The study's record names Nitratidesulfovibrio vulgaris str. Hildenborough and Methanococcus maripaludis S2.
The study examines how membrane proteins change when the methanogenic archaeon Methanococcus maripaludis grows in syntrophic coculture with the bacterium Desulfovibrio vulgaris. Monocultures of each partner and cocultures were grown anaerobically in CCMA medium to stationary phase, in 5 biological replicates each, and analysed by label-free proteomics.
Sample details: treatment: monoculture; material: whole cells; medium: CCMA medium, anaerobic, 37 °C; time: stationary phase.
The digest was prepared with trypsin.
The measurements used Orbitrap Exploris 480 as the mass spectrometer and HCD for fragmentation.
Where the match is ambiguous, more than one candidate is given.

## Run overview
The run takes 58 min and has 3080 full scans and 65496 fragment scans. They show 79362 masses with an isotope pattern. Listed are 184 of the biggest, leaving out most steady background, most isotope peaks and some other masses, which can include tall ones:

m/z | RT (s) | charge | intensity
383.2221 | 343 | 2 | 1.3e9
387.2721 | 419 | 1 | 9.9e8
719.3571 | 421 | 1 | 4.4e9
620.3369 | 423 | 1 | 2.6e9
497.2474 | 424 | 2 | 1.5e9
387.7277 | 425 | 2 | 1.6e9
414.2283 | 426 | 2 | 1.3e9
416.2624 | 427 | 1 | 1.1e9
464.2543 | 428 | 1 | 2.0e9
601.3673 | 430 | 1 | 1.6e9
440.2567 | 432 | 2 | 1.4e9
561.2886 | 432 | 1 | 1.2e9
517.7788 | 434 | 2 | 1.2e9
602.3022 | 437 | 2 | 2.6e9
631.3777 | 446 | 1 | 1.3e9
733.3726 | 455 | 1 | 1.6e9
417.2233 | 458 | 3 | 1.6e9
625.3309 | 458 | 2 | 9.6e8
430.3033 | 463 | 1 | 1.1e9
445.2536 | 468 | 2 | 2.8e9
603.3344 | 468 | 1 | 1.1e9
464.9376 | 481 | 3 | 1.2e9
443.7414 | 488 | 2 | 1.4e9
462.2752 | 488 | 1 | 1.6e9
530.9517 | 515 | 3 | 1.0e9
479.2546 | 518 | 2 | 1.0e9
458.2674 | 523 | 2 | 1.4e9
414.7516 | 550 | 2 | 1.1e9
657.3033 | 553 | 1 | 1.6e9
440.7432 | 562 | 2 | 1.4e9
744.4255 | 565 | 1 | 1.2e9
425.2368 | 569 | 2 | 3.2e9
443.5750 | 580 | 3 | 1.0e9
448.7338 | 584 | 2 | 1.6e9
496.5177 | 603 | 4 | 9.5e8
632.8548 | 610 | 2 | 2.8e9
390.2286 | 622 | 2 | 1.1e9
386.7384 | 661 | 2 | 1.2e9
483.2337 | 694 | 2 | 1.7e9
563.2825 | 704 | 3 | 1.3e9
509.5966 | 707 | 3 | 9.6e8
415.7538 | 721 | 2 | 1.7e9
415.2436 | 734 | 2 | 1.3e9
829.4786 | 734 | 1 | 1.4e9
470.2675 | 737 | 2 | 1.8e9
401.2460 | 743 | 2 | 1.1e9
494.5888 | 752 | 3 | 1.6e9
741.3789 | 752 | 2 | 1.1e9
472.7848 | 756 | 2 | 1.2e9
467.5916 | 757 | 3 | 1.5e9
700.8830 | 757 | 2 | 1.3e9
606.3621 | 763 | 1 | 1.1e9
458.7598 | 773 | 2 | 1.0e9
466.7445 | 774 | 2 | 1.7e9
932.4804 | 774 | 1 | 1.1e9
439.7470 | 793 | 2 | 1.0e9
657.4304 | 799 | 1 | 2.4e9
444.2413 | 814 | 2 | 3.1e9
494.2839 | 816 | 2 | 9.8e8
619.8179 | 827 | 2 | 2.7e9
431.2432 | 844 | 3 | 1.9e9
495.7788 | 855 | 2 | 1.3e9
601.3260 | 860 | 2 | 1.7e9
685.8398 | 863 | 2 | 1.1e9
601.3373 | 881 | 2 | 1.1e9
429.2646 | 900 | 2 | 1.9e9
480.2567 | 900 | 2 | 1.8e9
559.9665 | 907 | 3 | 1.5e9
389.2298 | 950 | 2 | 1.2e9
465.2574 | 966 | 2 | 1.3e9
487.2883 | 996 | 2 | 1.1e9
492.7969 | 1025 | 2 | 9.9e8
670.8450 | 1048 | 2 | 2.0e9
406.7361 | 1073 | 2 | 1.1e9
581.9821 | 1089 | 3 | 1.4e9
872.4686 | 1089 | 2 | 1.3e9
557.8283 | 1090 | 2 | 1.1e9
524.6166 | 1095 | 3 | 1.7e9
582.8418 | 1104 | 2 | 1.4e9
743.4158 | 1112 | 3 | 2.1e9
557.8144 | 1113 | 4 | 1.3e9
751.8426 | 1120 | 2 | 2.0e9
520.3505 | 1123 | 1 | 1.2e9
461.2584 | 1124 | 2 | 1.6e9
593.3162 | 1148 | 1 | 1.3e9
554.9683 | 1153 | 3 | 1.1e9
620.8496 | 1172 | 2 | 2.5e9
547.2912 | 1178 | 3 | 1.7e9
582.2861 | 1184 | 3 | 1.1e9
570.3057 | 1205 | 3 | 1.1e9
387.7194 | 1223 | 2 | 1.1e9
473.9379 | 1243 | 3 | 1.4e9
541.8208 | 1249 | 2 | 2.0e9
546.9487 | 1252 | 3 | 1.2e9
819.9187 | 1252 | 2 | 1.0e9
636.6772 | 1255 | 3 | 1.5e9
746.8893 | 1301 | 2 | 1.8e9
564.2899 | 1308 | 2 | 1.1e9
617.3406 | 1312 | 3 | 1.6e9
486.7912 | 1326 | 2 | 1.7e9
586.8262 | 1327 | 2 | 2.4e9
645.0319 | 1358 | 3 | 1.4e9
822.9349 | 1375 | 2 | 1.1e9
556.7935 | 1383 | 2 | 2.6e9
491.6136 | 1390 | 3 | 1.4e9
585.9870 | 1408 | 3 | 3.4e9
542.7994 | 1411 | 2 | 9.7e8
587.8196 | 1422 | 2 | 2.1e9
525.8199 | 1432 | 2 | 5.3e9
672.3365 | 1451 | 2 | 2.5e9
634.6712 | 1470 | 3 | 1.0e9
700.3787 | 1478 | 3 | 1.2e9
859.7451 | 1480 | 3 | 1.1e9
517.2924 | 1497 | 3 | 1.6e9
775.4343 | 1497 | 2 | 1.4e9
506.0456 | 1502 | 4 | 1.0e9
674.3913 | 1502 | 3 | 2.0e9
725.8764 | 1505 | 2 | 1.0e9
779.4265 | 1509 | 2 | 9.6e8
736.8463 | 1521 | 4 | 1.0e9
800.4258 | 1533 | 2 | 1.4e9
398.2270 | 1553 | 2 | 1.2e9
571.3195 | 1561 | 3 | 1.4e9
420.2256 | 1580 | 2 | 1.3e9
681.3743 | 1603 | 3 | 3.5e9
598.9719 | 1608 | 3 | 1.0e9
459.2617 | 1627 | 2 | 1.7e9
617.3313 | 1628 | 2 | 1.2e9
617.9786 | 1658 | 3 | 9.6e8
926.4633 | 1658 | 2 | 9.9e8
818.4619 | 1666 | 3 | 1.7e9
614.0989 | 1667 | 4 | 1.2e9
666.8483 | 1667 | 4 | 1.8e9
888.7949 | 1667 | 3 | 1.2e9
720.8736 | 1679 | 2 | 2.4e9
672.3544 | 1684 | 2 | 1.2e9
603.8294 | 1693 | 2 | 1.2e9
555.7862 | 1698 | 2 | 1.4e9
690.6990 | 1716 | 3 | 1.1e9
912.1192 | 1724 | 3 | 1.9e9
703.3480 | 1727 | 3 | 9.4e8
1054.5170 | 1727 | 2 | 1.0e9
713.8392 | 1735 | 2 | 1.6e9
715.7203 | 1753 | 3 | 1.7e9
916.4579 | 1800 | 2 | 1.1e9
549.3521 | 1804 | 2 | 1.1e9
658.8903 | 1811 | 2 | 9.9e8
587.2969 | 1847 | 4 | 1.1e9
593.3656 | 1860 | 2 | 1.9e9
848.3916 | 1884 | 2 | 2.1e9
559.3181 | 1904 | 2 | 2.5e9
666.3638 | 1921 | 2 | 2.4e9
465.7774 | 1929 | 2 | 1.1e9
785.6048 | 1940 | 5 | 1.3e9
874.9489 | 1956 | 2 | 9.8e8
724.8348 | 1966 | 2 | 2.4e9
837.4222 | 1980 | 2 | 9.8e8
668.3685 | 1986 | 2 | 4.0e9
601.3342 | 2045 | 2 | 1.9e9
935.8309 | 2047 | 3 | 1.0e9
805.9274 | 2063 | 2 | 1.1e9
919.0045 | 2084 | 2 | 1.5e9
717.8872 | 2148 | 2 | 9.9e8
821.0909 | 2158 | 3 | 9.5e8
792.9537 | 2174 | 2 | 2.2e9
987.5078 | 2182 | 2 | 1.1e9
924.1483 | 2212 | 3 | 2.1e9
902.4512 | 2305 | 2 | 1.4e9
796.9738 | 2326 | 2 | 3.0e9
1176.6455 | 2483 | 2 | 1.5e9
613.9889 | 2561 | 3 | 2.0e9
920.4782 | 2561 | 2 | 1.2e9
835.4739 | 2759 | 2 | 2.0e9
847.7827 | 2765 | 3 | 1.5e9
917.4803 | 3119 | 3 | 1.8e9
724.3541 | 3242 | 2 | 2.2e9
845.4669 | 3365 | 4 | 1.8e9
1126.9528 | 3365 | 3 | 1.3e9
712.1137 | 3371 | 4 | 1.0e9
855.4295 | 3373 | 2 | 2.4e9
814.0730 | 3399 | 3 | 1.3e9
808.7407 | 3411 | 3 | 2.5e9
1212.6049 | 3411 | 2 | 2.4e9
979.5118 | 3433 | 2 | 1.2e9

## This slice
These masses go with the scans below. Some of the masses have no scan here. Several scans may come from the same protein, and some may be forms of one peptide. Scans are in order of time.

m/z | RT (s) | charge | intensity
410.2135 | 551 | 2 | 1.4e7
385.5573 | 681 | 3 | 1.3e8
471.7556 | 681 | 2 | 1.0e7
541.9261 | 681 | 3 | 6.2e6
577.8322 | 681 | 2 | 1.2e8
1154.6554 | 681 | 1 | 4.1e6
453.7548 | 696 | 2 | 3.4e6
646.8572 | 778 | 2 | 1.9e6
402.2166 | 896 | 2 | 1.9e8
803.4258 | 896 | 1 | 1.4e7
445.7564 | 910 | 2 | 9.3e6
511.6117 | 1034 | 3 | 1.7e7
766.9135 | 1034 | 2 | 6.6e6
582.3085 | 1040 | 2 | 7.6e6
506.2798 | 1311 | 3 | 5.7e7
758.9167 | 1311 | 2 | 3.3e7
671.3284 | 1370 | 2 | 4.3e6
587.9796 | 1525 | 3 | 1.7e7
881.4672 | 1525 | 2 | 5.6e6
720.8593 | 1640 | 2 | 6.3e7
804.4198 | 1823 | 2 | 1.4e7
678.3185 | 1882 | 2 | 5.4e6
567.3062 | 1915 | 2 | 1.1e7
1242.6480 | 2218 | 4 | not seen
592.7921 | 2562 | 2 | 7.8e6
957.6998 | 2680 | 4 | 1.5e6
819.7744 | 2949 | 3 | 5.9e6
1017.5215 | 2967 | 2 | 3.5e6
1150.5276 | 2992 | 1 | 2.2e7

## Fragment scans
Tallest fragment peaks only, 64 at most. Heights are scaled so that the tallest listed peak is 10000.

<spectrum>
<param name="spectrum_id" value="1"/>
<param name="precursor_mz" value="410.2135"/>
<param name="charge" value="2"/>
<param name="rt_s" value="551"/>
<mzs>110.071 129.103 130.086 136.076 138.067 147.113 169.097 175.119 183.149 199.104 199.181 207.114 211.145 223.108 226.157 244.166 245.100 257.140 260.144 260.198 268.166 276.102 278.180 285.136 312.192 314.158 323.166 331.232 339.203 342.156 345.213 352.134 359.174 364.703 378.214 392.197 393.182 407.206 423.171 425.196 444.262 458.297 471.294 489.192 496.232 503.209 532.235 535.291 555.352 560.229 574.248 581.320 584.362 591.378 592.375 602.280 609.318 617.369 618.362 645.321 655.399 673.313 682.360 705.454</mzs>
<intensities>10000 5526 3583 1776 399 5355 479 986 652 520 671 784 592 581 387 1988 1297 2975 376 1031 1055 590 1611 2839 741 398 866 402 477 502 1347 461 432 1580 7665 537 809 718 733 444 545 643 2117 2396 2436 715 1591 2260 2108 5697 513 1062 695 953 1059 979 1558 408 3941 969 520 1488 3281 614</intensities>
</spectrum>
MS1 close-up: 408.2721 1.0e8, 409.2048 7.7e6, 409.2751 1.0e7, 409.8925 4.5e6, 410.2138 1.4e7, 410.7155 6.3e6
Rank 1: HFGM(ox)AIK (confidence 99%)
Peak identities: {"110.071": "imm H", "129.103": "y1-H2O", "130.086": "y1-NH3", "147.113": "y1", "245.100": "b4++", "257.140": "a2", "260.198": "y2", "276.102": "internal GM(ox)A", "285.136": "b2", "314.158": "a3", "331.232": "y3", "342.156": "b3", "352.134": "internal FGM(ox)", "378.214": "parent-CH4SO++", "423.171": "internal FGM(ox)A", "425.196": "b4-CH4SO", "471.294": "y5-CH4SO", "489.192": "b4", "496.232": "b5-CH4SO", "532.235": "a5", "535.291": "y5", "560.229": "b5", "609.318": "b6-CH4SO", "618.362": "y6-CH4SO", "645.321": "a6", "673.313": "b6", "682.360": "y6"}

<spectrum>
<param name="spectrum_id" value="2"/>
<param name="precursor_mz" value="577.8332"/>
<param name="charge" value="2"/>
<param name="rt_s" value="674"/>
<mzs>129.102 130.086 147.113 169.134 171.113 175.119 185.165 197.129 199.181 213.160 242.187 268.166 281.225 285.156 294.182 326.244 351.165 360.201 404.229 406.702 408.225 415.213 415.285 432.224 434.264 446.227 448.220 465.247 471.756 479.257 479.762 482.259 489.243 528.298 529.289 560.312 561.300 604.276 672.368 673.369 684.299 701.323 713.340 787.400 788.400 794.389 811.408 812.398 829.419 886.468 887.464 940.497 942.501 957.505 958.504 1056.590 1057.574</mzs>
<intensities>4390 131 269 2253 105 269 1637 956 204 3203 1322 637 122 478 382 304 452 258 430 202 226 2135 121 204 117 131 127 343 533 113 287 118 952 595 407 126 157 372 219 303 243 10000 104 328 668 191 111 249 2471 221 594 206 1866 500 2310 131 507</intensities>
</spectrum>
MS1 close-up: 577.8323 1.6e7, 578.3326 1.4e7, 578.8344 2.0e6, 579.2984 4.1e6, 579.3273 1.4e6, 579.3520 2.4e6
Rank 1: VLIKPDENAR (confidence 99%)
Peak identities: {"175.119": "y1", "185.165": "a2", "213.160": "b2", "242.187": "internal IK", "326.244": "b3", "351.165": "y6++", "360.201": "y3", "406.702": "y7-NH3++", "415.213": "y7++", "471.756": "y8++", "482.259": "b9-NH3++", "489.243": "y4", "528.298": "y9++", "604.276": "y5", "684.299": "y6-NH3", "701.323": "y6", "811.408": "y7-H2O", "812.398": "y7-NH3", "829.419": "y7", "942.501": "y8"}

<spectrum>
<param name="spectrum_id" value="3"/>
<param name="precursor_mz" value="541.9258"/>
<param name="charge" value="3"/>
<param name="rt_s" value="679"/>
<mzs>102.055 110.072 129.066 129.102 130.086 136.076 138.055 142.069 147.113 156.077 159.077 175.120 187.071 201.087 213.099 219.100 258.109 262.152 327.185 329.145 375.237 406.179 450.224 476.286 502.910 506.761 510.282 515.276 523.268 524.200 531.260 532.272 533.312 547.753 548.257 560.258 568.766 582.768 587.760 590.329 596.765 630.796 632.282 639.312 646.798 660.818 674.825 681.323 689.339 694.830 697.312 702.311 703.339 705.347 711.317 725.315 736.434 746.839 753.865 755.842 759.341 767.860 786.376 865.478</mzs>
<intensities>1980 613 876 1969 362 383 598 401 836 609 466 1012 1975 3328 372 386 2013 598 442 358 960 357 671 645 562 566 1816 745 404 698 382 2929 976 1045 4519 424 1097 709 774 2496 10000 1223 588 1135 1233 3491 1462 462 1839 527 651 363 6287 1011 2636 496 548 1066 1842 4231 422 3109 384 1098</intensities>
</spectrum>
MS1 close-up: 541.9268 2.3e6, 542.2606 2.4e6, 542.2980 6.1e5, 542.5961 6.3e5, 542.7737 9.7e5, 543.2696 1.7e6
Rank 1: unidentified

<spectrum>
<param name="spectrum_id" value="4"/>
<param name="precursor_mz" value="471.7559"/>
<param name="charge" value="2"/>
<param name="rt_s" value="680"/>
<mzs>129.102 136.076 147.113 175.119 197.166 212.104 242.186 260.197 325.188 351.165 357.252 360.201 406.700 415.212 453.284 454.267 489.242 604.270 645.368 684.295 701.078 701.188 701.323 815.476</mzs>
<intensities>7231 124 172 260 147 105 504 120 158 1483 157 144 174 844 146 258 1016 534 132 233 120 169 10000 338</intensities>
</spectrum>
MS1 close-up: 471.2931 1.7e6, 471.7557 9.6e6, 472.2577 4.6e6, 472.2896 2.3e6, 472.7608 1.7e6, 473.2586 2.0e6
Compared with scan 2, this peptide measures about 212.15 Da lighter. The two peak together, so the shorter may have broken off the longer in the ion source. The peaks in common include scan 2's y1, y3, y4, y5, y6, y6++ and y7++.
Rank 1: IKPDENAR (confidence 99%)
Peak identities: {"175.119": "y1", "242.186": "b2", "351.165": "y6++", "360.201": "y3", "406.700": "y7-NH3++", "415.212": "y7++", "454.267": "b4", "489.242": "y4", "604.270": "y5", "684.295": "y6-NH3", "701.323": "y6"}

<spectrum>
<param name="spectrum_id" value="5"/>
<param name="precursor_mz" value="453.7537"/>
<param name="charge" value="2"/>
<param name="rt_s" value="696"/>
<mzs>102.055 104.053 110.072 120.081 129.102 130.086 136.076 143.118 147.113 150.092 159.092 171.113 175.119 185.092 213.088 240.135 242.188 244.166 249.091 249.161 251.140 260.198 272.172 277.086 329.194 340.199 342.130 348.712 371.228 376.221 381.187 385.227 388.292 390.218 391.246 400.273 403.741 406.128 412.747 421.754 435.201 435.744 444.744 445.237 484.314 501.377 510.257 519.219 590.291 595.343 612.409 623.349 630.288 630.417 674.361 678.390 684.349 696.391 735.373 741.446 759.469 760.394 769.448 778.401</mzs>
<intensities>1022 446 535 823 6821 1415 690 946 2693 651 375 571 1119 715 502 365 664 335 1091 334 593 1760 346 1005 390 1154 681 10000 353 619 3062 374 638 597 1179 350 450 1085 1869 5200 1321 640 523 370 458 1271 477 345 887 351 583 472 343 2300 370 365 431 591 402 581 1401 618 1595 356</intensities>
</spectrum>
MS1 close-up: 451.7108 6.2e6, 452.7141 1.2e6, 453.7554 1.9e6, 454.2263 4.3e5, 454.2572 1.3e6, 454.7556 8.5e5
Rank 1: M(ox)EELKLK (confidence 99%)
Peak identities: {"102.055": "imm E", "104.053": "imm M", "129.102": "y1-H2O", "130.086": "y1-NH3", "147.113": "y1", "213.088": "b2-CH4SO", "242.188": "y2-H2O", "249.091": "a2", "260.198": "y2", "277.086": "b2", "342.130": "b3-CH4SO", "371.228": "y6-H2O++", "388.292": "y3", "406.128": "b3", "421.754": "parent-CH4SO++", "444.744": "parent-H2O++", "445.237": "parent-NH3++", "484.314": "internal ELKL", "501.377": "y4", "519.219": "b4", "612.409": "y5-H2O", "630.288": "b5-NH3", "630.417": "y5", "696.391": "b6-CH4SO", "741.446": "y6-H2O", "759.469": "y6", "760.394": "b6"}

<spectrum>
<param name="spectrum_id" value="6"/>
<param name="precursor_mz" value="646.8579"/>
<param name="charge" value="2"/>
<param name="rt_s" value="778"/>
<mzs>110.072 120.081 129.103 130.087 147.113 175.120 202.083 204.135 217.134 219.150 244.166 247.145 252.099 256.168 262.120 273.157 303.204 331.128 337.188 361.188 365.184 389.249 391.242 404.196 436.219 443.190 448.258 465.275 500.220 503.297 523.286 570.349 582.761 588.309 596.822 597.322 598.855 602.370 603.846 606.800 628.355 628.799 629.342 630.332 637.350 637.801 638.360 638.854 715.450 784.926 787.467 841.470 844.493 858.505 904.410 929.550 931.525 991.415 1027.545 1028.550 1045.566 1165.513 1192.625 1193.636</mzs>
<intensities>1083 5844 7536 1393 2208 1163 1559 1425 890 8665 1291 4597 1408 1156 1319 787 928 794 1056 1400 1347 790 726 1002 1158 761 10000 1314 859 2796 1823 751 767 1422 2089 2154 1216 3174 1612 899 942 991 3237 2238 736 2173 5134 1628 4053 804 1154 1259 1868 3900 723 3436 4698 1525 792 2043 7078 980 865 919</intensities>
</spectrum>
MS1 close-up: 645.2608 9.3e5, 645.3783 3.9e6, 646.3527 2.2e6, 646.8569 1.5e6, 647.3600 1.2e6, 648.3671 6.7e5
Rank 1: VFNSEIVNNKK via the M+1 peak (confidence 99%)
Peak identities: {"120.081": "imm F", "129.103": "y1-H2O", "130.087": "y1-NH3", "147.113": "y1", "202.083": "internal NS", "219.150": "a2", "247.145": "b2", "262.120": "internal FN", "331.128": "internal NSE", "361.188": "b3", "389.249": "y3", "503.297": "y4", "523.286": "y9++", "588.309": "y10-NH3++", "596.822": "y10++", "597.322": "y10++ 13C", "602.370": "y5", "637.350": "parent-H2O++", "715.450": "y6", "844.493": "y7", "931.525": "y8", "1027.545": "y9-H2O", "1028.550": "y9-NH3", "1045.566": "y9", "1192.625": "y10", "1193.636": "y10 13C"}

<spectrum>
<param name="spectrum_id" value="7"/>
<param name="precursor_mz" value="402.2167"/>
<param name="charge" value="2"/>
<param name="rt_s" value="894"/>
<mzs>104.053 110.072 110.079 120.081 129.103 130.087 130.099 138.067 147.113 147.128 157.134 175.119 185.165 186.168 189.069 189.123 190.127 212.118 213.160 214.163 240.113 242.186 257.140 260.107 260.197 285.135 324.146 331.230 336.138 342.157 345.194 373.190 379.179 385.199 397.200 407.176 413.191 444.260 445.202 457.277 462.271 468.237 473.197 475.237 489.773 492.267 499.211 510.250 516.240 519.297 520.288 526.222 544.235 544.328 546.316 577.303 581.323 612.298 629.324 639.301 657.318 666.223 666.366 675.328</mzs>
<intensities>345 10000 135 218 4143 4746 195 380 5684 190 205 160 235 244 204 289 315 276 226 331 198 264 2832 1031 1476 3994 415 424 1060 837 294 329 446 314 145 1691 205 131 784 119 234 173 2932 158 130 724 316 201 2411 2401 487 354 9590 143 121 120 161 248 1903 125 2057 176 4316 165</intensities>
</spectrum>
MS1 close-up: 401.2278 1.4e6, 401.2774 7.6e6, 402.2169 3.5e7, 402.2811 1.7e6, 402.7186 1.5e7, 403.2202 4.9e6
Against scan 1, the neutral mass is about 15.99 Da lighter. The peaks in common include that scan's b2, b3, y1, y2 and y3. Shifted by that mass: scan 1's b4 to 473.197, b5 to 544.235, b6 to 657.318, y5 to 519.297, y6 to 666.366.
Rank 1: HFGMAIK (confidence 99%)
Peak identities: {"104.053": "imm M", "110.072": "imm H", "120.081": "imm F", "129.103": "y1-H2O", "130.087": "y1-NH3", "147.113": "y1", "189.069": "internal GM", "242.186": "y2-H2O", "257.140": "a2", "260.107": "internal GMA", "260.197": "y2", "285.135": "b2", "324.146": "b3-H2O", "331.230": "y3", "336.138": "internal FGM", "342.157": "b3", "373.190": "internal GMAI", "407.176": "internal FGMA", "445.202": "a4", "462.271": "y4", "473.197": "b4", "516.240": "a5", "519.297": "y5", "526.222": "b5-H2O", "544.235": "b5", "629.324": "a6", "657.318": "b6", "666.366": "y6"}

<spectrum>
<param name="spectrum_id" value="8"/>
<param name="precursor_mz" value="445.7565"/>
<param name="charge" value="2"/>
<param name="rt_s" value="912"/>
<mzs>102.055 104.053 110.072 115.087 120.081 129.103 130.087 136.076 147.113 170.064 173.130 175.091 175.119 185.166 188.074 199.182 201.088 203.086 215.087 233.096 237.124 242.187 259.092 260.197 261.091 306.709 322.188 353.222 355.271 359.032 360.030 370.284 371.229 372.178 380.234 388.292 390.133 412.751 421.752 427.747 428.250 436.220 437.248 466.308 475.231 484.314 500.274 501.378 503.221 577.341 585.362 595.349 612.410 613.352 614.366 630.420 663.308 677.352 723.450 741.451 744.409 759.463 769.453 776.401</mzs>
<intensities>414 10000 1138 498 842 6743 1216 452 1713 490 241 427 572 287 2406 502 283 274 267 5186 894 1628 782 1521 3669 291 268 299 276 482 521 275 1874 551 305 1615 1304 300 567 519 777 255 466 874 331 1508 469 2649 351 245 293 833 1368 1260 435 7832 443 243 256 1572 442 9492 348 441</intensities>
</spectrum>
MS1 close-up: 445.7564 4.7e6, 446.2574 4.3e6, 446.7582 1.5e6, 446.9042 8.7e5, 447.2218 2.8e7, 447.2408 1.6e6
Against scan 5, the neutral mass is about 15.99 Da lighter. Shared peaks include scan 5's y1, y2, y3, y4, y5 and y6. Shifted by that mass: scan 5's b2 to 261.091, b3 to 390.133, b4 to 503.221.
Rank 1: MEELKLK (confidence 99%)
Peak identities: {"102.055": "imm E", "104.053": "imm M", "129.103": "y1-H2O", "130.087": "y1-NH3", "147.113": "y1", "233.096": "a2", "242.187": "y2-H2O", "259.092": "internal EE", "260.197": "y2", "261.091": "b2", "306.709": "y5-H2O++", "355.271": "internal LKL", "370.284": "y3-H2O", "371.229": "y6-H2O++", "372.178": "internal EEL", "380.234": "y6++", "388.292": "y3", "390.133": "b3", "484.314": "internal ELKL", "500.274": "internal EELK", "501.378": "y4", "503.221": "b4", "612.410": "y5-H2O", "630.420": "y5", "741.451": "y6-H2O", "759.463": "y6"}

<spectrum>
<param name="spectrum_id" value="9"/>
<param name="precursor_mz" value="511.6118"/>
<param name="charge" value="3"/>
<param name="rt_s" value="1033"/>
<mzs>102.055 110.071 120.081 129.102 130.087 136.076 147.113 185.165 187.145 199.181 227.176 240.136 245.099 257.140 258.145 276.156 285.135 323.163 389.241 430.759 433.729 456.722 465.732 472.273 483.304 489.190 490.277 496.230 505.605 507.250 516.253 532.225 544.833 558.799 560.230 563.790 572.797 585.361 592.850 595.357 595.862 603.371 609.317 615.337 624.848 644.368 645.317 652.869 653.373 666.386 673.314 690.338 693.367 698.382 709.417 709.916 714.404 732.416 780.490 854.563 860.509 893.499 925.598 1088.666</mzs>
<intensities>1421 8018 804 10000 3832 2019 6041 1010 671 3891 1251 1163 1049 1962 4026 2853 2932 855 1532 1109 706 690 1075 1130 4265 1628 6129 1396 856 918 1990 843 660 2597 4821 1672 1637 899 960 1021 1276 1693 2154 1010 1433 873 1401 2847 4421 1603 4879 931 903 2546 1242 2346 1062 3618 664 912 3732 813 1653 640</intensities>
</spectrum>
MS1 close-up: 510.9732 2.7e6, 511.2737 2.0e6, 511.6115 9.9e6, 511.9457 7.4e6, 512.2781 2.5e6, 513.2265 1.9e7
Relative to scan 1, the neutral mass is about 713.40 Da heavier. Shared peaks include scan 1's b2, b4, b4++, b5, b6 and y1.
Rank 1: HFGM(ox)AIKETIIEK (confidence 99%)
Peak identities: {"102.055": "imm E", "110.071": "imm H", "120.081": "imm F", "129.102": "y1-H2O", "130.087": "y1-NH3", "147.113": "y1", "199.181": "internal II-CO", "227.176": "internal II", "245.099": "b4++", "257.140": "a2", "258.145": "y2-H2O", "276.156": "y2", "285.135": "b2", "389.241": "y3", "430.759": "y7++", "456.722": "b8-H2O++", "465.732": "b8++", "489.190": "b4", "490.277": "parent-CH4SO+++", "496.230": "b5-CH4SO", "505.605": "parent-H2O+++", "507.250": "b9-H2O++", "516.253": "b9++", "560.230": "b5", "563.790": "b10-H2O++", "572.797": "b10++", "585.361": "y5-H2O", "592.850": "y11-CH4SO++", "603.371": "y5", "609.317": "b6-CH4SO", "624.848": "y11++", "645.317": "a6", "666.386": "y12-CH4SO++", "673.314": "b6", "698.382": "y12++", "714.404": "y6-H2O", "732.416": "y6", "860.509": "y7"}

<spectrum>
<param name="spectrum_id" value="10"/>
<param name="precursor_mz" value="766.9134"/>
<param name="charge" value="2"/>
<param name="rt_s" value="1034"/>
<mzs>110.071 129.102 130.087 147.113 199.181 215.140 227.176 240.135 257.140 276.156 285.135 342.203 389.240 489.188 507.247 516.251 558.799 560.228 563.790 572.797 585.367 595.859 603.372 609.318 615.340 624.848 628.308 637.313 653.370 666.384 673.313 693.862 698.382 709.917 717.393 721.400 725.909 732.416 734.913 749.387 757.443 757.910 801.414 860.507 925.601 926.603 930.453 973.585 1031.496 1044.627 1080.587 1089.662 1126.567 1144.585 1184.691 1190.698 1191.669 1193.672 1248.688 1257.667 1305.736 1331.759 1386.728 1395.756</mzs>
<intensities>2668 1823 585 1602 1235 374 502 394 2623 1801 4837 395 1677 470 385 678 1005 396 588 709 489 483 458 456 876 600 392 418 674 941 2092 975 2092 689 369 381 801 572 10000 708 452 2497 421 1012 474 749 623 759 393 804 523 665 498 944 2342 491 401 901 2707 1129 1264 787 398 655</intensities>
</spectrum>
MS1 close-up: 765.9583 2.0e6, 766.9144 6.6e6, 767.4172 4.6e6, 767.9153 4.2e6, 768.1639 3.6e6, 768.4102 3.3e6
Same neutral mass as scan 9, in a different charge state and at about the same time. Shared peaks include scan 9's y1, y2, y3, y5, y6, y7, y11++ and y12++.
Rank 1: HFGM(ox)AIKETIIEK (confidence 99%)
Peak identities: {"110.071": "imm H", "129.102": "y1-H2O", "130.087": "y1-NH3", "147.113": "y1", "199.181": "internal II-CO", "215.140": "internal TI", "227.176": "internal II", "257.140": "a2", "276.156": "y2", "285.135": "b2", "389.240": "y3", "489.188": "b4", "507.247": "b9-H2O++", "516.251": "b9++", "560.228": "b5", "563.790": "b10-H2O++", "572.797": "b10++", "585.367": "y5-H2O", "603.372": "y5", "609.318": "b6-CH4SO", "624.848": "y11++", "666.384": "y12-CH4SO++", "673.313": "b6", "693.862": "b12++", "698.382": "y12++", "732.416": "y6", "734.913": "parent-CH4SO++", "757.910": "parent-H2O++", "801.414": "b7", "860.507": "y7", "930.453": "b8", "973.585": "y8", "1031.496": "b9", "1044.627": "y9", "1080.587": "b10-CH4SO", "1126.567": "b10-H2O", "1144.585": "b10", "1184.691": "y11-CH4SO", "1191.669": "y10", "1193.672": "b11-CH4SO", "1248.688": "y11", "1257.667": "b11", "1331.759": "y12-CH4SO", "1395.756": "y12"}

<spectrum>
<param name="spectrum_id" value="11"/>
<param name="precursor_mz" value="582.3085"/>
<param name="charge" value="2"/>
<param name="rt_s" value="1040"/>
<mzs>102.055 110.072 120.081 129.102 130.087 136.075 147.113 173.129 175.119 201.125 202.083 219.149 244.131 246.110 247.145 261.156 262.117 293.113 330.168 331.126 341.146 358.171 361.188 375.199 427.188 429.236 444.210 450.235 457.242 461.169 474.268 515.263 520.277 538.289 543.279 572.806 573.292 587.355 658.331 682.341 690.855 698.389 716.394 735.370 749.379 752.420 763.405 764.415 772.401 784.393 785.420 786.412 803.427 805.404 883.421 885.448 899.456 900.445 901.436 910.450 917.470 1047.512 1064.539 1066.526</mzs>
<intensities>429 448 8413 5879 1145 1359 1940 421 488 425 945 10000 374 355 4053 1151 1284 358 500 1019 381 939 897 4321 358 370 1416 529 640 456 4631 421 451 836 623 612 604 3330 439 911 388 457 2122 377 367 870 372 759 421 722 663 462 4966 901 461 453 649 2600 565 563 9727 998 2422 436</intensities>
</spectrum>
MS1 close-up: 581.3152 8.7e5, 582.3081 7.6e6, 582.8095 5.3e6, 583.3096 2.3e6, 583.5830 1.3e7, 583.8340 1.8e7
Rank 1: VFNSEIVNNK (confidence 99%)
Peak identities: {"102.055": "imm E", "120.081": "imm F", "129.102": "y1-H2O", "130.087": "y1-NH3", "147.113": "y1", "202.083": "internal NS", "219.149": "a2", "244.131": "y2-NH3", "247.145": "b2", "261.156": "y2", "262.117": "internal FN", "330.168": "internal SEI", "331.126": "internal NSE", "358.171": "y3-NH3", "361.188": "b3", "375.199": "y3", "429.236": "internal SEIV", "444.210": "internal NSEI", "450.235": "y8-H2O++", "457.242": "y4-NH3", "474.268": "y4", "587.355": "y5", "698.389": "y6-H2O", "716.394": "y6", "785.420": "y7-H2O", "803.427": "y7", "885.448": "b8-H2O", "899.456": "y8-H2O", "900.445": "y8-NH3", "917.470": "y8", "1047.512": "y9-NH3", "1064.539": "y9"}

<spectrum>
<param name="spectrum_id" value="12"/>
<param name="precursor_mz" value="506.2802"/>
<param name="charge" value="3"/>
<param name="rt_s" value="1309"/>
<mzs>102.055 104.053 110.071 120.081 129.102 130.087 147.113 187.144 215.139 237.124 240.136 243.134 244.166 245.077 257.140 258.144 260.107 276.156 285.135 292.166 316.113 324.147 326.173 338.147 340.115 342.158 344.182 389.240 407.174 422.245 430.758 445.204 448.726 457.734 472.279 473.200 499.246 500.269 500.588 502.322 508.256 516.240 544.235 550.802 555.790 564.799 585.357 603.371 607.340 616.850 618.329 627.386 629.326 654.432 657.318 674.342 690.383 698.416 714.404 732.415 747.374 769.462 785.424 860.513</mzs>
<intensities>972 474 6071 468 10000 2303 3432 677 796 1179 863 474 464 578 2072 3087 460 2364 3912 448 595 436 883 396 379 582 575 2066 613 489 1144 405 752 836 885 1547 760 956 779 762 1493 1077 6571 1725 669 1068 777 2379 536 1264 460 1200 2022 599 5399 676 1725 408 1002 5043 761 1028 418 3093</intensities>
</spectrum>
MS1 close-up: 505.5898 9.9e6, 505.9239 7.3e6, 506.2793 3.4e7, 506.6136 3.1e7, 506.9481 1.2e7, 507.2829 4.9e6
Relative to scan 10, this peptide measures about 15.99 Da lighter. Recurring here: scan 10's b2, y1, y2, y3, y5, y6 and y7. Moved by the same mass, divided by the ion's charge: that scan's b4 to 473.200, b5 to 544.235, b6 to 657.318, b7 to 785.424, b9++ to 508.256.
Rank 1: HFGMAIKETIIEK (confidence 99%)
Peak identities: {"102.055": "imm E", "104.053": "imm M", "110.071": "imm H", "120.081": "imm F", "129.102": "y1-H2O", "130.087": "y1-NH3", "147.113": "y1", "187.144": "internal TI-CO", "215.139": "internal TI", "243.134": "internal IE", "257.140": "a2", "258.144": "y2-H2O", "260.107": "internal GMA", "276.156": "y2", "285.135": "b2", "324.147": "b3-H2O", "326.173": "internal ETI-H2O", "342.158": "b3", "344.182": "internal ETI", "389.240": "y3", "407.174": "internal FGMA", "422.245": "y7-NH3++", "430.758": "y7++", "445.204": "a4", "448.726": "b8-H2O++", "457.734": "b8++", "472.279": "internal IKET", "473.200": "b4", "499.246": "b9-H2O++", "500.269": "parent-H2O+++", "502.322": "y4", "508.256": "b9++", "516.240": "a5", "544.235": "b5", "555.790": "b10-H2O++", "564.799": "b10++", "585.357": "y5-H2O", "603.371": "y5", "616.850": "y11++", "629.326": "a6", "657.318": "b6", "690.383": "y12++", "714.404": "y6-H2O", "732.415": "y6", "785.424": "b7", "860.513": "y7"}

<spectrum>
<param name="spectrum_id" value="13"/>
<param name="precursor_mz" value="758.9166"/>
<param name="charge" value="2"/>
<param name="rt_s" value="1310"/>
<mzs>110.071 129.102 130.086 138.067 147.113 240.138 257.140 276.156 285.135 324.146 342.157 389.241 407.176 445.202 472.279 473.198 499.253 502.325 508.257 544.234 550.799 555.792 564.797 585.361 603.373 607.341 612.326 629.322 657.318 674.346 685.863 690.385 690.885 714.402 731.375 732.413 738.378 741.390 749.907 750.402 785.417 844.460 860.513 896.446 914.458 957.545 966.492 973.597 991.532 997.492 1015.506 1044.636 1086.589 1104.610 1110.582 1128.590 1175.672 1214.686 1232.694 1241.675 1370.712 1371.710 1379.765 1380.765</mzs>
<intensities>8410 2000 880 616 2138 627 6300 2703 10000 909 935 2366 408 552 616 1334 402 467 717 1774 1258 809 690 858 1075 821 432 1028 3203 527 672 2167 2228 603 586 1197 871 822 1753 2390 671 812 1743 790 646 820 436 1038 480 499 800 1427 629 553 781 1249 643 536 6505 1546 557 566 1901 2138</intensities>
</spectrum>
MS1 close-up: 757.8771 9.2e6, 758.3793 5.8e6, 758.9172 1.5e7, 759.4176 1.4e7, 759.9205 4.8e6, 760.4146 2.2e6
The same neutral mass as scan 12, at another charge and at about the same time. Shared peaks include that scan's y1, y2, y3, y4, y5, y6, y7 and y12++.
Rank 1: HFGMAIKETIIEK (confidence 99%)
Peak identities: {"110.071": "imm H", "129.102": "y1-H2O", "130.086": "y1-NH3", "147.113": "y1", "257.140": "a2", "276.156": "y2", "285.135": "b2", "324.146": "b3-H2O", "342.157": "b3", "389.241": "y3", "407.176": "internal FGMA", "445.202": "a4", "472.279": "internal IKET", "473.198": "b4", "499.253": "b9-H2O++", "502.325": "y4", "508.257": "b9++", "544.234": "b5", "555.792": "b10-H2O++", "564.797": "b10++", "585.361": "y5-H2O", "603.373": "y5", "629.322": "a6", "657.318": "b6", "685.863": "b12++", "690.385": "y12++", "690.885": "y12++ 13C", "714.402": "y6-H2O", "732.413": "y6", "749.907": "parent-H2O++", "750.402": "parent-NH3++", "785.417": "b7", "860.513": "y7", "896.446": "b8-H2O", "914.458": "b8", "973.597": "y8", "997.492": "b9-H2O", "1015.506": "b9", "1044.636": "y9", "1110.582": "b10-H2O", "1128.590": "b10", "1175.672": "y10", "1214.686": "y11-H2O", "1232.694": "y11", "1241.675": "b11", "1370.712": "b12", "1371.710": "b12 13C", "1379.765": "y12", "1380.765": "y12 13C"}

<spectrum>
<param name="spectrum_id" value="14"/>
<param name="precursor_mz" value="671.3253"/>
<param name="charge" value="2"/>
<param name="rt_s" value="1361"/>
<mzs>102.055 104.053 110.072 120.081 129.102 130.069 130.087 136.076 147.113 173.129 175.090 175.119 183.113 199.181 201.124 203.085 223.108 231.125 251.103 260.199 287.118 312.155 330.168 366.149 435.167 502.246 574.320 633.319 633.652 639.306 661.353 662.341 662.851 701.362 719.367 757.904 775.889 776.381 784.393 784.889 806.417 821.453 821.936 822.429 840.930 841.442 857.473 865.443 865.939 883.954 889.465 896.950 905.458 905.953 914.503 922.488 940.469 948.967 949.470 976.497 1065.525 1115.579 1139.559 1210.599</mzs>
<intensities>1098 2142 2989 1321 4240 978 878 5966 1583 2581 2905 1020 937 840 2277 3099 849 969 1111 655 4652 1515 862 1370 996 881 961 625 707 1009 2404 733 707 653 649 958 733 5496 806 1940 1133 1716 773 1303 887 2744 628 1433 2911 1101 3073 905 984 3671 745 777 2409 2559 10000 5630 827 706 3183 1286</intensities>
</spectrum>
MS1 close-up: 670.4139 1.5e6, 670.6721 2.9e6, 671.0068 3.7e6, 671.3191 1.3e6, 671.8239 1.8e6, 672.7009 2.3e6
Rank 1: MAYSIDSGQELK (confidence 99%)
Peak identities: {"102.055": "imm E", "104.053": "imm M", "129.102": "y1-H2O", "130.087": "y1-NH3", "136.076": "imm Y", "147.113": "y1", "175.090": "a2", "203.085": "b2", "260.199": "y2", "366.149": "b3", "435.167": "b4-H2O", "574.320": "y5", "661.353": "y6", "776.381": "y7", "889.465": "y8", "976.497": "y9", "1139.559": "y10", "1210.599": "y11"}

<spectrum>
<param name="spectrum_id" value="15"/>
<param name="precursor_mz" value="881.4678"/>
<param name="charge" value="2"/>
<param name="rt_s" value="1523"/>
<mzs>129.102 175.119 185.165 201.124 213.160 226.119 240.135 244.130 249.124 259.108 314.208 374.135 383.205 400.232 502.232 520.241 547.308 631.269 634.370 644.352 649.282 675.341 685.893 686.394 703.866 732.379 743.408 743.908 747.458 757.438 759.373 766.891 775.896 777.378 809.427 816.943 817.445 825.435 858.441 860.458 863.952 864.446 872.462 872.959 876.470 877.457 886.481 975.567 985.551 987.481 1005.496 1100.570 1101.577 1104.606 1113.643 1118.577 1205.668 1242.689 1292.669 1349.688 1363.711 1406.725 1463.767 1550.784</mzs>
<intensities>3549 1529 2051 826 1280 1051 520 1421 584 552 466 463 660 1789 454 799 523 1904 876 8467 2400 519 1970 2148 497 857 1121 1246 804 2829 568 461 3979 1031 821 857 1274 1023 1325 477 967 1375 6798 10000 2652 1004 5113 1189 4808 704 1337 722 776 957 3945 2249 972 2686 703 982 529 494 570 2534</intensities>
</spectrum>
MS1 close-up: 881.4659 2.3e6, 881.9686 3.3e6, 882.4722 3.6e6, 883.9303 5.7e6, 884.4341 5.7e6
Rank 1: EFDKEKVEIPFPQR (confidence 99%)
Peak identities: {"175.119": "y1", "226.119": "internal PQ", "244.130": "internal DK", "249.124": "a2", "259.108": "b2-H2O", "374.135": "b3-H2O", "383.205": "y3-NH3", "400.232": "y3", "502.232": "b4-H2O", "520.241": "b4", "631.269": "b5-H2O", "644.352": "y5", "649.282": "b5", "685.893": "y11++", "686.394": "y11++ 13C", "743.408": "y12++", "743.908": "y12++ 13C", "757.438": "y6", "759.373": "b6-H2O", "777.378": "b6", "816.943": "y13++", "817.445": "y13++ 13C", "858.441": "b7-H2O", "872.462": "parent-H2O++", "872.959": "parent-NH3++", "886.481": "y7", "985.551": "y8", "987.481": "b8-H2O", "1005.496": "b8", "1100.570": "b9-H2O", "1101.577": "b9-H2O 13C", "1113.643": "y9", "1118.577": "b9", "1242.689": "y10"}

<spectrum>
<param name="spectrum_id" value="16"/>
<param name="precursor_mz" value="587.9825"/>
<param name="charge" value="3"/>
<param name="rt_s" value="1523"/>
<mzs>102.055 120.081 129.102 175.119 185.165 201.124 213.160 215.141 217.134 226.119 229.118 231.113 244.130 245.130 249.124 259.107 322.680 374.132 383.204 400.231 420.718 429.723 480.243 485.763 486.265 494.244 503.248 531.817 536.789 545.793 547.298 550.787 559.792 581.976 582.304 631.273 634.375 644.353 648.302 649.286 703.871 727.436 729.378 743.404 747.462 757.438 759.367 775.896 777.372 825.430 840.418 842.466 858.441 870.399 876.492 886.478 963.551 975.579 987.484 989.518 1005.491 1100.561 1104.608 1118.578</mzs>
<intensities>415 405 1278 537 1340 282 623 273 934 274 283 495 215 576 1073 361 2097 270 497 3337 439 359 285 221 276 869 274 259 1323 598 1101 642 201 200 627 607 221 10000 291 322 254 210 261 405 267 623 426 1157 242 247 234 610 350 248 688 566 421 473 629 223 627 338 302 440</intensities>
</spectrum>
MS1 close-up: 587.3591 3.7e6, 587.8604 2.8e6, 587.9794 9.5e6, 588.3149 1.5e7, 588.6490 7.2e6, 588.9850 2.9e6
Same neutral mass as scan 15, at another charge and at about the same time. Recurring here: scan 15's b8, b9, y1, y3, y5, y6, y7 and y12++.
Rank 1: EFDKEKVEIPFPQR (confidence 99%)
Peak identities: {"102.055": "a1", "120.081": "imm F", "175.119": "y1", "201.124": "internal VE-CO", "217.134": "internal PF-CO", "226.119": "internal PQ", "229.118": "internal VE", "244.130": "internal DK", "245.130": "internal PF", "249.124": "a2", "259.107": "b2-H2O", "322.680": "y5++", "374.132": "b3-H2O", "383.204": "y3-NH3", "400.231": "y3", "429.723": "b7-H2O++", "494.244": "b8-H2O++", "503.248": "b8++", "547.298": "y4", "550.787": "b9-H2O++", "559.792": "b9++", "581.976": "parent-H2O+++", "582.304": "parent-NH3+++", "631.273": "b5-H2O", "644.353": "y5", "649.286": "b5", "743.404": "y12++", "757.438": "y6", "759.367": "b6-H2O", "777.372": "b6", "858.441": "b7-H2O", "886.478": "y7", "987.484": "b8-H2O", "1005.491": "b8", "1100.561": "b9-H2O", "1118.578": "b9"}

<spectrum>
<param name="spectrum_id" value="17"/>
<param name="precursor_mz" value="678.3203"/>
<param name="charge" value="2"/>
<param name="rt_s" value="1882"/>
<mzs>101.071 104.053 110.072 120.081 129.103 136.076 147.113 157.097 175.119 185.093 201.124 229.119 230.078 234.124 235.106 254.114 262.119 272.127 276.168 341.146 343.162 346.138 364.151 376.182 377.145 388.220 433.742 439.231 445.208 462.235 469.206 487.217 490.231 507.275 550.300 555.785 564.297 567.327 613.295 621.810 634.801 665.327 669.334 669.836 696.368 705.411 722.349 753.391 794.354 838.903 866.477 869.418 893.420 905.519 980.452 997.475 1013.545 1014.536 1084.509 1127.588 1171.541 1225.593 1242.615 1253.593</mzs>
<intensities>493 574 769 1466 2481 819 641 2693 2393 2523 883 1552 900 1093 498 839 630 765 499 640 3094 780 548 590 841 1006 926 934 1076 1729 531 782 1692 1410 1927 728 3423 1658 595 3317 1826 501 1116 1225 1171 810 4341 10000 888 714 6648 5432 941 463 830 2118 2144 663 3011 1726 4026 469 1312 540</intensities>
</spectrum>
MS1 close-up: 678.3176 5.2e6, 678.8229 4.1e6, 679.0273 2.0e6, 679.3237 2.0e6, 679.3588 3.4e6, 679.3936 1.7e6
Rank 1: SPSSQFGDFLDR (confidence 99%)
Peak identities: {"101.071": "imm Q", "120.081": "imm F", "157.097": "a2", "175.119": "y1", "185.093": "b2", "254.114": "b3-H2O", "272.127": "b3", "341.146": "b4-H2O", "469.206": "b5-H2O", "487.217": "b5", "490.231": "y8-H2O++", "550.300": "y4", "634.801": "y11++", "665.327": "y5", "722.349": "y6", "869.418": "y7", "980.452": "y8-NH3", "997.475": "y8", "1084.509": "y9", "1171.541": "y10"}

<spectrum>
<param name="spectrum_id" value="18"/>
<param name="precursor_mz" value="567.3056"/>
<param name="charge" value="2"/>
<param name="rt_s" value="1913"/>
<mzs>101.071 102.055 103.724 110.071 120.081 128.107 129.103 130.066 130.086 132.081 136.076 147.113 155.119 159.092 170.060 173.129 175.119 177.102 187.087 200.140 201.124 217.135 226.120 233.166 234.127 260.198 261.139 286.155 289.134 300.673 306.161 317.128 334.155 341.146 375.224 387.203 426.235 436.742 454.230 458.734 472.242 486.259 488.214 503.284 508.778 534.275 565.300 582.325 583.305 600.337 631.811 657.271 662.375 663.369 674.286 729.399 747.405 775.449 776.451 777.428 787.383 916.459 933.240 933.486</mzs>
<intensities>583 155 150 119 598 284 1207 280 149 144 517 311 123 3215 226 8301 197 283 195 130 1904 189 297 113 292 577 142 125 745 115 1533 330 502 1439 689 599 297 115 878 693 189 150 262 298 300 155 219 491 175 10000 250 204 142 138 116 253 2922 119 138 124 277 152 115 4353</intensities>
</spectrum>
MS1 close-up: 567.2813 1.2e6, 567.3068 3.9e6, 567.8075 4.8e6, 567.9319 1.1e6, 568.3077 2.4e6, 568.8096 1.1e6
Rank 1: TVWFPQDLK (confidence 99%)
Peak identities: {"101.071": "imm Q", "120.081": "imm F", "129.103": "y1-H2O", "130.086": "y1-NH3", "147.113": "y1", "159.092": "imm W", "173.129": "a2", "201.124": "b2", "226.120": "internal PQ", "260.198": "y2", "286.155": "internal VW", "300.673": "y5++", "306.161": "internal WF-CO", "334.155": "internal WF", "341.146": "internal PQD", "375.224": "y3", "387.203": "b3", "454.230": "internal PQDL", "458.734": "y7-NH3++", "486.259": "y4-NH3", "488.214": "internal FPQD", "503.284": "y4", "534.275": "b4", "582.325": "y5-H2O", "583.305": "y5-NH3", "600.337": "y5", "729.399": "y6-H2O", "747.405": "y6", "916.459": "y7-NH3", "933.486": "y7"}

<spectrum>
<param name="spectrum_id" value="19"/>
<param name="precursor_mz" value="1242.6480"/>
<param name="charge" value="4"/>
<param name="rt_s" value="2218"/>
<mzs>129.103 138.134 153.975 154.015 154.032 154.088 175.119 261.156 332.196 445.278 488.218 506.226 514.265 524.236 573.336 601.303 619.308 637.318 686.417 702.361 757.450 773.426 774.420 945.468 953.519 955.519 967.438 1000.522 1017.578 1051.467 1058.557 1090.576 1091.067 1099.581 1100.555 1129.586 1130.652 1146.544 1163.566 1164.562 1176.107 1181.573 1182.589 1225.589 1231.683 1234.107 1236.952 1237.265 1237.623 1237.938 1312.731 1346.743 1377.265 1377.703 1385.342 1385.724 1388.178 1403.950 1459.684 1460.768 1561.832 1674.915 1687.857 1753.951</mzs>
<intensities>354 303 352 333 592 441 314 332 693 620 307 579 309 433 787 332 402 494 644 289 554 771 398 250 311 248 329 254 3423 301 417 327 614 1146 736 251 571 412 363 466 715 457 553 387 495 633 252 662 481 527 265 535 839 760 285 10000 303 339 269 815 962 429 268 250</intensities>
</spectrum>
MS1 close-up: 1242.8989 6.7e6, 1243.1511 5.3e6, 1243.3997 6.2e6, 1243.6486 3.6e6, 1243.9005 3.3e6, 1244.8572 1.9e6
Rank 1: no peptide assigned

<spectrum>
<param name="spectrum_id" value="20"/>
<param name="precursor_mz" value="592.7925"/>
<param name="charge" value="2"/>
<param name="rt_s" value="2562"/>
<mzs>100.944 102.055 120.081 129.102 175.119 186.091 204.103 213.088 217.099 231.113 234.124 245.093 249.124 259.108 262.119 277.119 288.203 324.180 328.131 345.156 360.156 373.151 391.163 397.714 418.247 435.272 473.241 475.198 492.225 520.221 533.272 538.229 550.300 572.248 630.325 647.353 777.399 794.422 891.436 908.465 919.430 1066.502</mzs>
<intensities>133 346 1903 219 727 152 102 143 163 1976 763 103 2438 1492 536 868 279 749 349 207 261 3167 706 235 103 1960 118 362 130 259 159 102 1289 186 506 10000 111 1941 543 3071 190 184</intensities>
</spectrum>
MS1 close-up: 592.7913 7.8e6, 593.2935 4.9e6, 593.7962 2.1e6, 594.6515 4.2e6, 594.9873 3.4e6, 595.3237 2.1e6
Rank 1: EFNFPDFLR (confidence 99%)
Peak identities: {"102.055": "a1", "120.081": "imm F", "175.119": "y1", "213.088": "internal PD", "234.124": "internal FN-CO", "249.124": "a2", "259.108": "b2-H2O", "262.119": "internal FN", "277.119": "b2", "288.203": "y2", "324.180": "y5++", "360.156": "internal FPD", "373.151": "b3-H2O", "391.163": "b3", "397.714": "y6++", "418.247": "y3-NH3", "435.272": "y3", "473.241": "internal PDFL", "520.221": "b4-H2O", "533.272": "y4-NH3", "538.229": "b4", "550.300": "y4", "630.325": "y5-NH3", "647.353": "y5", "777.399": "y6-NH3", "794.422": "y6", "891.436": "y7-NH3", "908.465": "y7"}

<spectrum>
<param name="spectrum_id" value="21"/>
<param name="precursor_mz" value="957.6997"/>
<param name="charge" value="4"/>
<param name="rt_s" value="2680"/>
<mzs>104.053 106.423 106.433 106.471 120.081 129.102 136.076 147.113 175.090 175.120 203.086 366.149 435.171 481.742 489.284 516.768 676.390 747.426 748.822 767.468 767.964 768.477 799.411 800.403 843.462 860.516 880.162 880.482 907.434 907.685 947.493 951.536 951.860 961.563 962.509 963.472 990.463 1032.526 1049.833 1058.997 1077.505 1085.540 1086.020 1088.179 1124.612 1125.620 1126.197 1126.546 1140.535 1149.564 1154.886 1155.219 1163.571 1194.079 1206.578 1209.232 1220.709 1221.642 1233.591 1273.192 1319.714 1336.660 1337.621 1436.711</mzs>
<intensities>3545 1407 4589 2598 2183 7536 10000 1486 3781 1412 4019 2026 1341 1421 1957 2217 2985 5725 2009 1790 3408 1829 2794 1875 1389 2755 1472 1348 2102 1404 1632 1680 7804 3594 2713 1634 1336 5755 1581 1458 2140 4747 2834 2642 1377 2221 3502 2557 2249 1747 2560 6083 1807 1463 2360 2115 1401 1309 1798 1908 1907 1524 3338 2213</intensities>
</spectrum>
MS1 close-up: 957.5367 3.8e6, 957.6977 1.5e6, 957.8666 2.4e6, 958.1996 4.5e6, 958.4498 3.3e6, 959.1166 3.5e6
Rank 1: MAYSIDSGQELKEFLHGEQDIVMEDYGEFYKR (confidence 90%)
Peak identities: {"104.053": "imm M", "120.081": "imm F", "136.076": "imm Y", "175.090": "a2", "175.120": "y1", "203.086": "b2", "366.149": "b3", "435.171": "b4-H2O", "481.742": "y7++", "799.411": "y6", "1049.833": "y26+++", "1077.505": "y8", "1088.179": "y27+++", "1154.886": "y29+++", "1155.219": "y29+++ 13C", "1209.232": "y30+++"}

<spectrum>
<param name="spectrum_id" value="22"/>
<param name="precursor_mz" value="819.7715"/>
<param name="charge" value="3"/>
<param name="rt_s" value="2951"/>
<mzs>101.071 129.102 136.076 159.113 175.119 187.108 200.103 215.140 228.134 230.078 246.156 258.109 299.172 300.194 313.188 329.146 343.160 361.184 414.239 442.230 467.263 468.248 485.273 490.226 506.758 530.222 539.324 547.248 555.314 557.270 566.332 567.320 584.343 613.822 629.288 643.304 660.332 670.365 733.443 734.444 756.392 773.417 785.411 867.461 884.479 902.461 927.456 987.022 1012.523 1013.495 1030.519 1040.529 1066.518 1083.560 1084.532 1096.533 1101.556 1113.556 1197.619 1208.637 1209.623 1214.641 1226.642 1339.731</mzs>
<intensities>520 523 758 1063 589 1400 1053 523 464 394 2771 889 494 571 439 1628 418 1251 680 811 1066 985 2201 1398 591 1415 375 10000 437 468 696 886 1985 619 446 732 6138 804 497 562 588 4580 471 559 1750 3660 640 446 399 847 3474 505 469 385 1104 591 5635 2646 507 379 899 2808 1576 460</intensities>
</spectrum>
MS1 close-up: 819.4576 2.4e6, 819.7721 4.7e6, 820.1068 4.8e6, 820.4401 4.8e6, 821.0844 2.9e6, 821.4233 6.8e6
Rank 1: unknown

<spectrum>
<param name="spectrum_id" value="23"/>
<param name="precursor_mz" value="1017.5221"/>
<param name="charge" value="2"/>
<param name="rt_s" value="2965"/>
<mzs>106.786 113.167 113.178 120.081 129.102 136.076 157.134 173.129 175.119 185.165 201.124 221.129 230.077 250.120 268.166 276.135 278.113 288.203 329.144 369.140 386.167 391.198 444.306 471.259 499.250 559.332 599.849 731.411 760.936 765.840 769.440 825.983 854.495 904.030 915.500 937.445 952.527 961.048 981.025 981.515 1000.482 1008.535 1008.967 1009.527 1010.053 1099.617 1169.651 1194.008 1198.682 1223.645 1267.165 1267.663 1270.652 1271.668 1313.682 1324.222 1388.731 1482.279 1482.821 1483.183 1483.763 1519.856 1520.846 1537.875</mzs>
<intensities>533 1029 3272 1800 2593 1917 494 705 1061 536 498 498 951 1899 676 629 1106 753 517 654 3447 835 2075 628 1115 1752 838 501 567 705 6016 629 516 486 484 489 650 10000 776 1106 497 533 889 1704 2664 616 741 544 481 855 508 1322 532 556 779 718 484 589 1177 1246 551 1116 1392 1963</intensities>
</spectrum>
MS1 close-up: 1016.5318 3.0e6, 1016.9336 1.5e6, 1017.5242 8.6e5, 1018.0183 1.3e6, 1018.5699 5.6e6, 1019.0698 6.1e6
Rank 1: no confident match

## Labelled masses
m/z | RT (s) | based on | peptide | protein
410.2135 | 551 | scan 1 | HFGM(ox)AIK | aroB'
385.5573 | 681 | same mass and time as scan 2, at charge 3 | VLIKPDENAR | aroB'
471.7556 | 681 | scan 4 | IKPDENAR | aroB'
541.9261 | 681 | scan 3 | not assigned | -
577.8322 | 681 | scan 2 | VLIKPDENAR | aroB'
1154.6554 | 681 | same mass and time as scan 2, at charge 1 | VLIKPDENAR | aroB'
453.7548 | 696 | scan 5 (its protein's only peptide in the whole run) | M(ox)EELKLK | Heavy-metal transport ATPase related protein (Q6LY29) (rests on one peptide)
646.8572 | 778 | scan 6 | VFNSEIVNNKK via the M+1 peak | Small-conductance mechanosensitive channel (Q6LZT9)
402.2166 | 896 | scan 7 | HFGMAIK | aroB'
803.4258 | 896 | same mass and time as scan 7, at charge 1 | HFGMAIK | aroB'
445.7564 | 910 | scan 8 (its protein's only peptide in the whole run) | MEELKLK | Heavy-metal transport ATPase related protein (Q6LY29) (rests on one peptide)
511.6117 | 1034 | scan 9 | HFGM(ox)AIKETIIEK | aroB'
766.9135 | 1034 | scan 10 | HFGM(ox)AIKETIIEK | aroB'
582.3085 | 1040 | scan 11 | VFNSEIVNNK | Small-conductance mechanosensitive channel (Q6LZT9)
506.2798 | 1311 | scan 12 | HFGMAIKETIIEK | aroB'
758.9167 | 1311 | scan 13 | HFGMAIKETIIEK | aroB'
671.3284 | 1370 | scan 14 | MAYSIDSGQELK | flaJ
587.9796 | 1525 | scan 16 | EFDKEKVEIPFPQR | Small-conductance mechanosensitive channel (Q6LZT9)
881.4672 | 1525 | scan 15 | EFDKEKVEIPFPQR | Small-conductance mechanosensitive channel (Q6LZT9)
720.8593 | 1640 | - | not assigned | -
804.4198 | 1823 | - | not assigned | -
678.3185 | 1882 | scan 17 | SPSSQFGDFLDR | flaJ
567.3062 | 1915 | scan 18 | TVWFPQDLK | Small-conductance mechanosensitive channel (Q6LZT9)
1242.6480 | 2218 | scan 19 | not assigned | -
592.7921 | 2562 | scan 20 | EFNFPDFLR | flaJ
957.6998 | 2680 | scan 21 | MAYSIDSGQELKEFLHGEQDIVMEDYGEFYKR | flaJ
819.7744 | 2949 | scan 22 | not assigned | -
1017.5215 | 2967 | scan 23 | not assigned | -
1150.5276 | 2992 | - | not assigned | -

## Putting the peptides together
- Scans 1, 2, 4, 7, 9, 10, 12 and 13: 4 peptides of 3-dehydroquinate synthase (aroB', Q6M1B0). These scans cover residues 339-361 of its 361 residues.
- Scans 6, 11, 15, 16 and 18: 4 peptides of Small-conductance mechanosensitive channel (MMP0534, Q6LZT9). These scans cover residues 236-246 and 326-348 of its 360 residues.
- Scans 14, 17, 20 and 21: 4 peptides of Flagella accessory protein J (flaJ, Q6LWN3). These scans cover residues 140-183 and 329-337 of its 558 residues.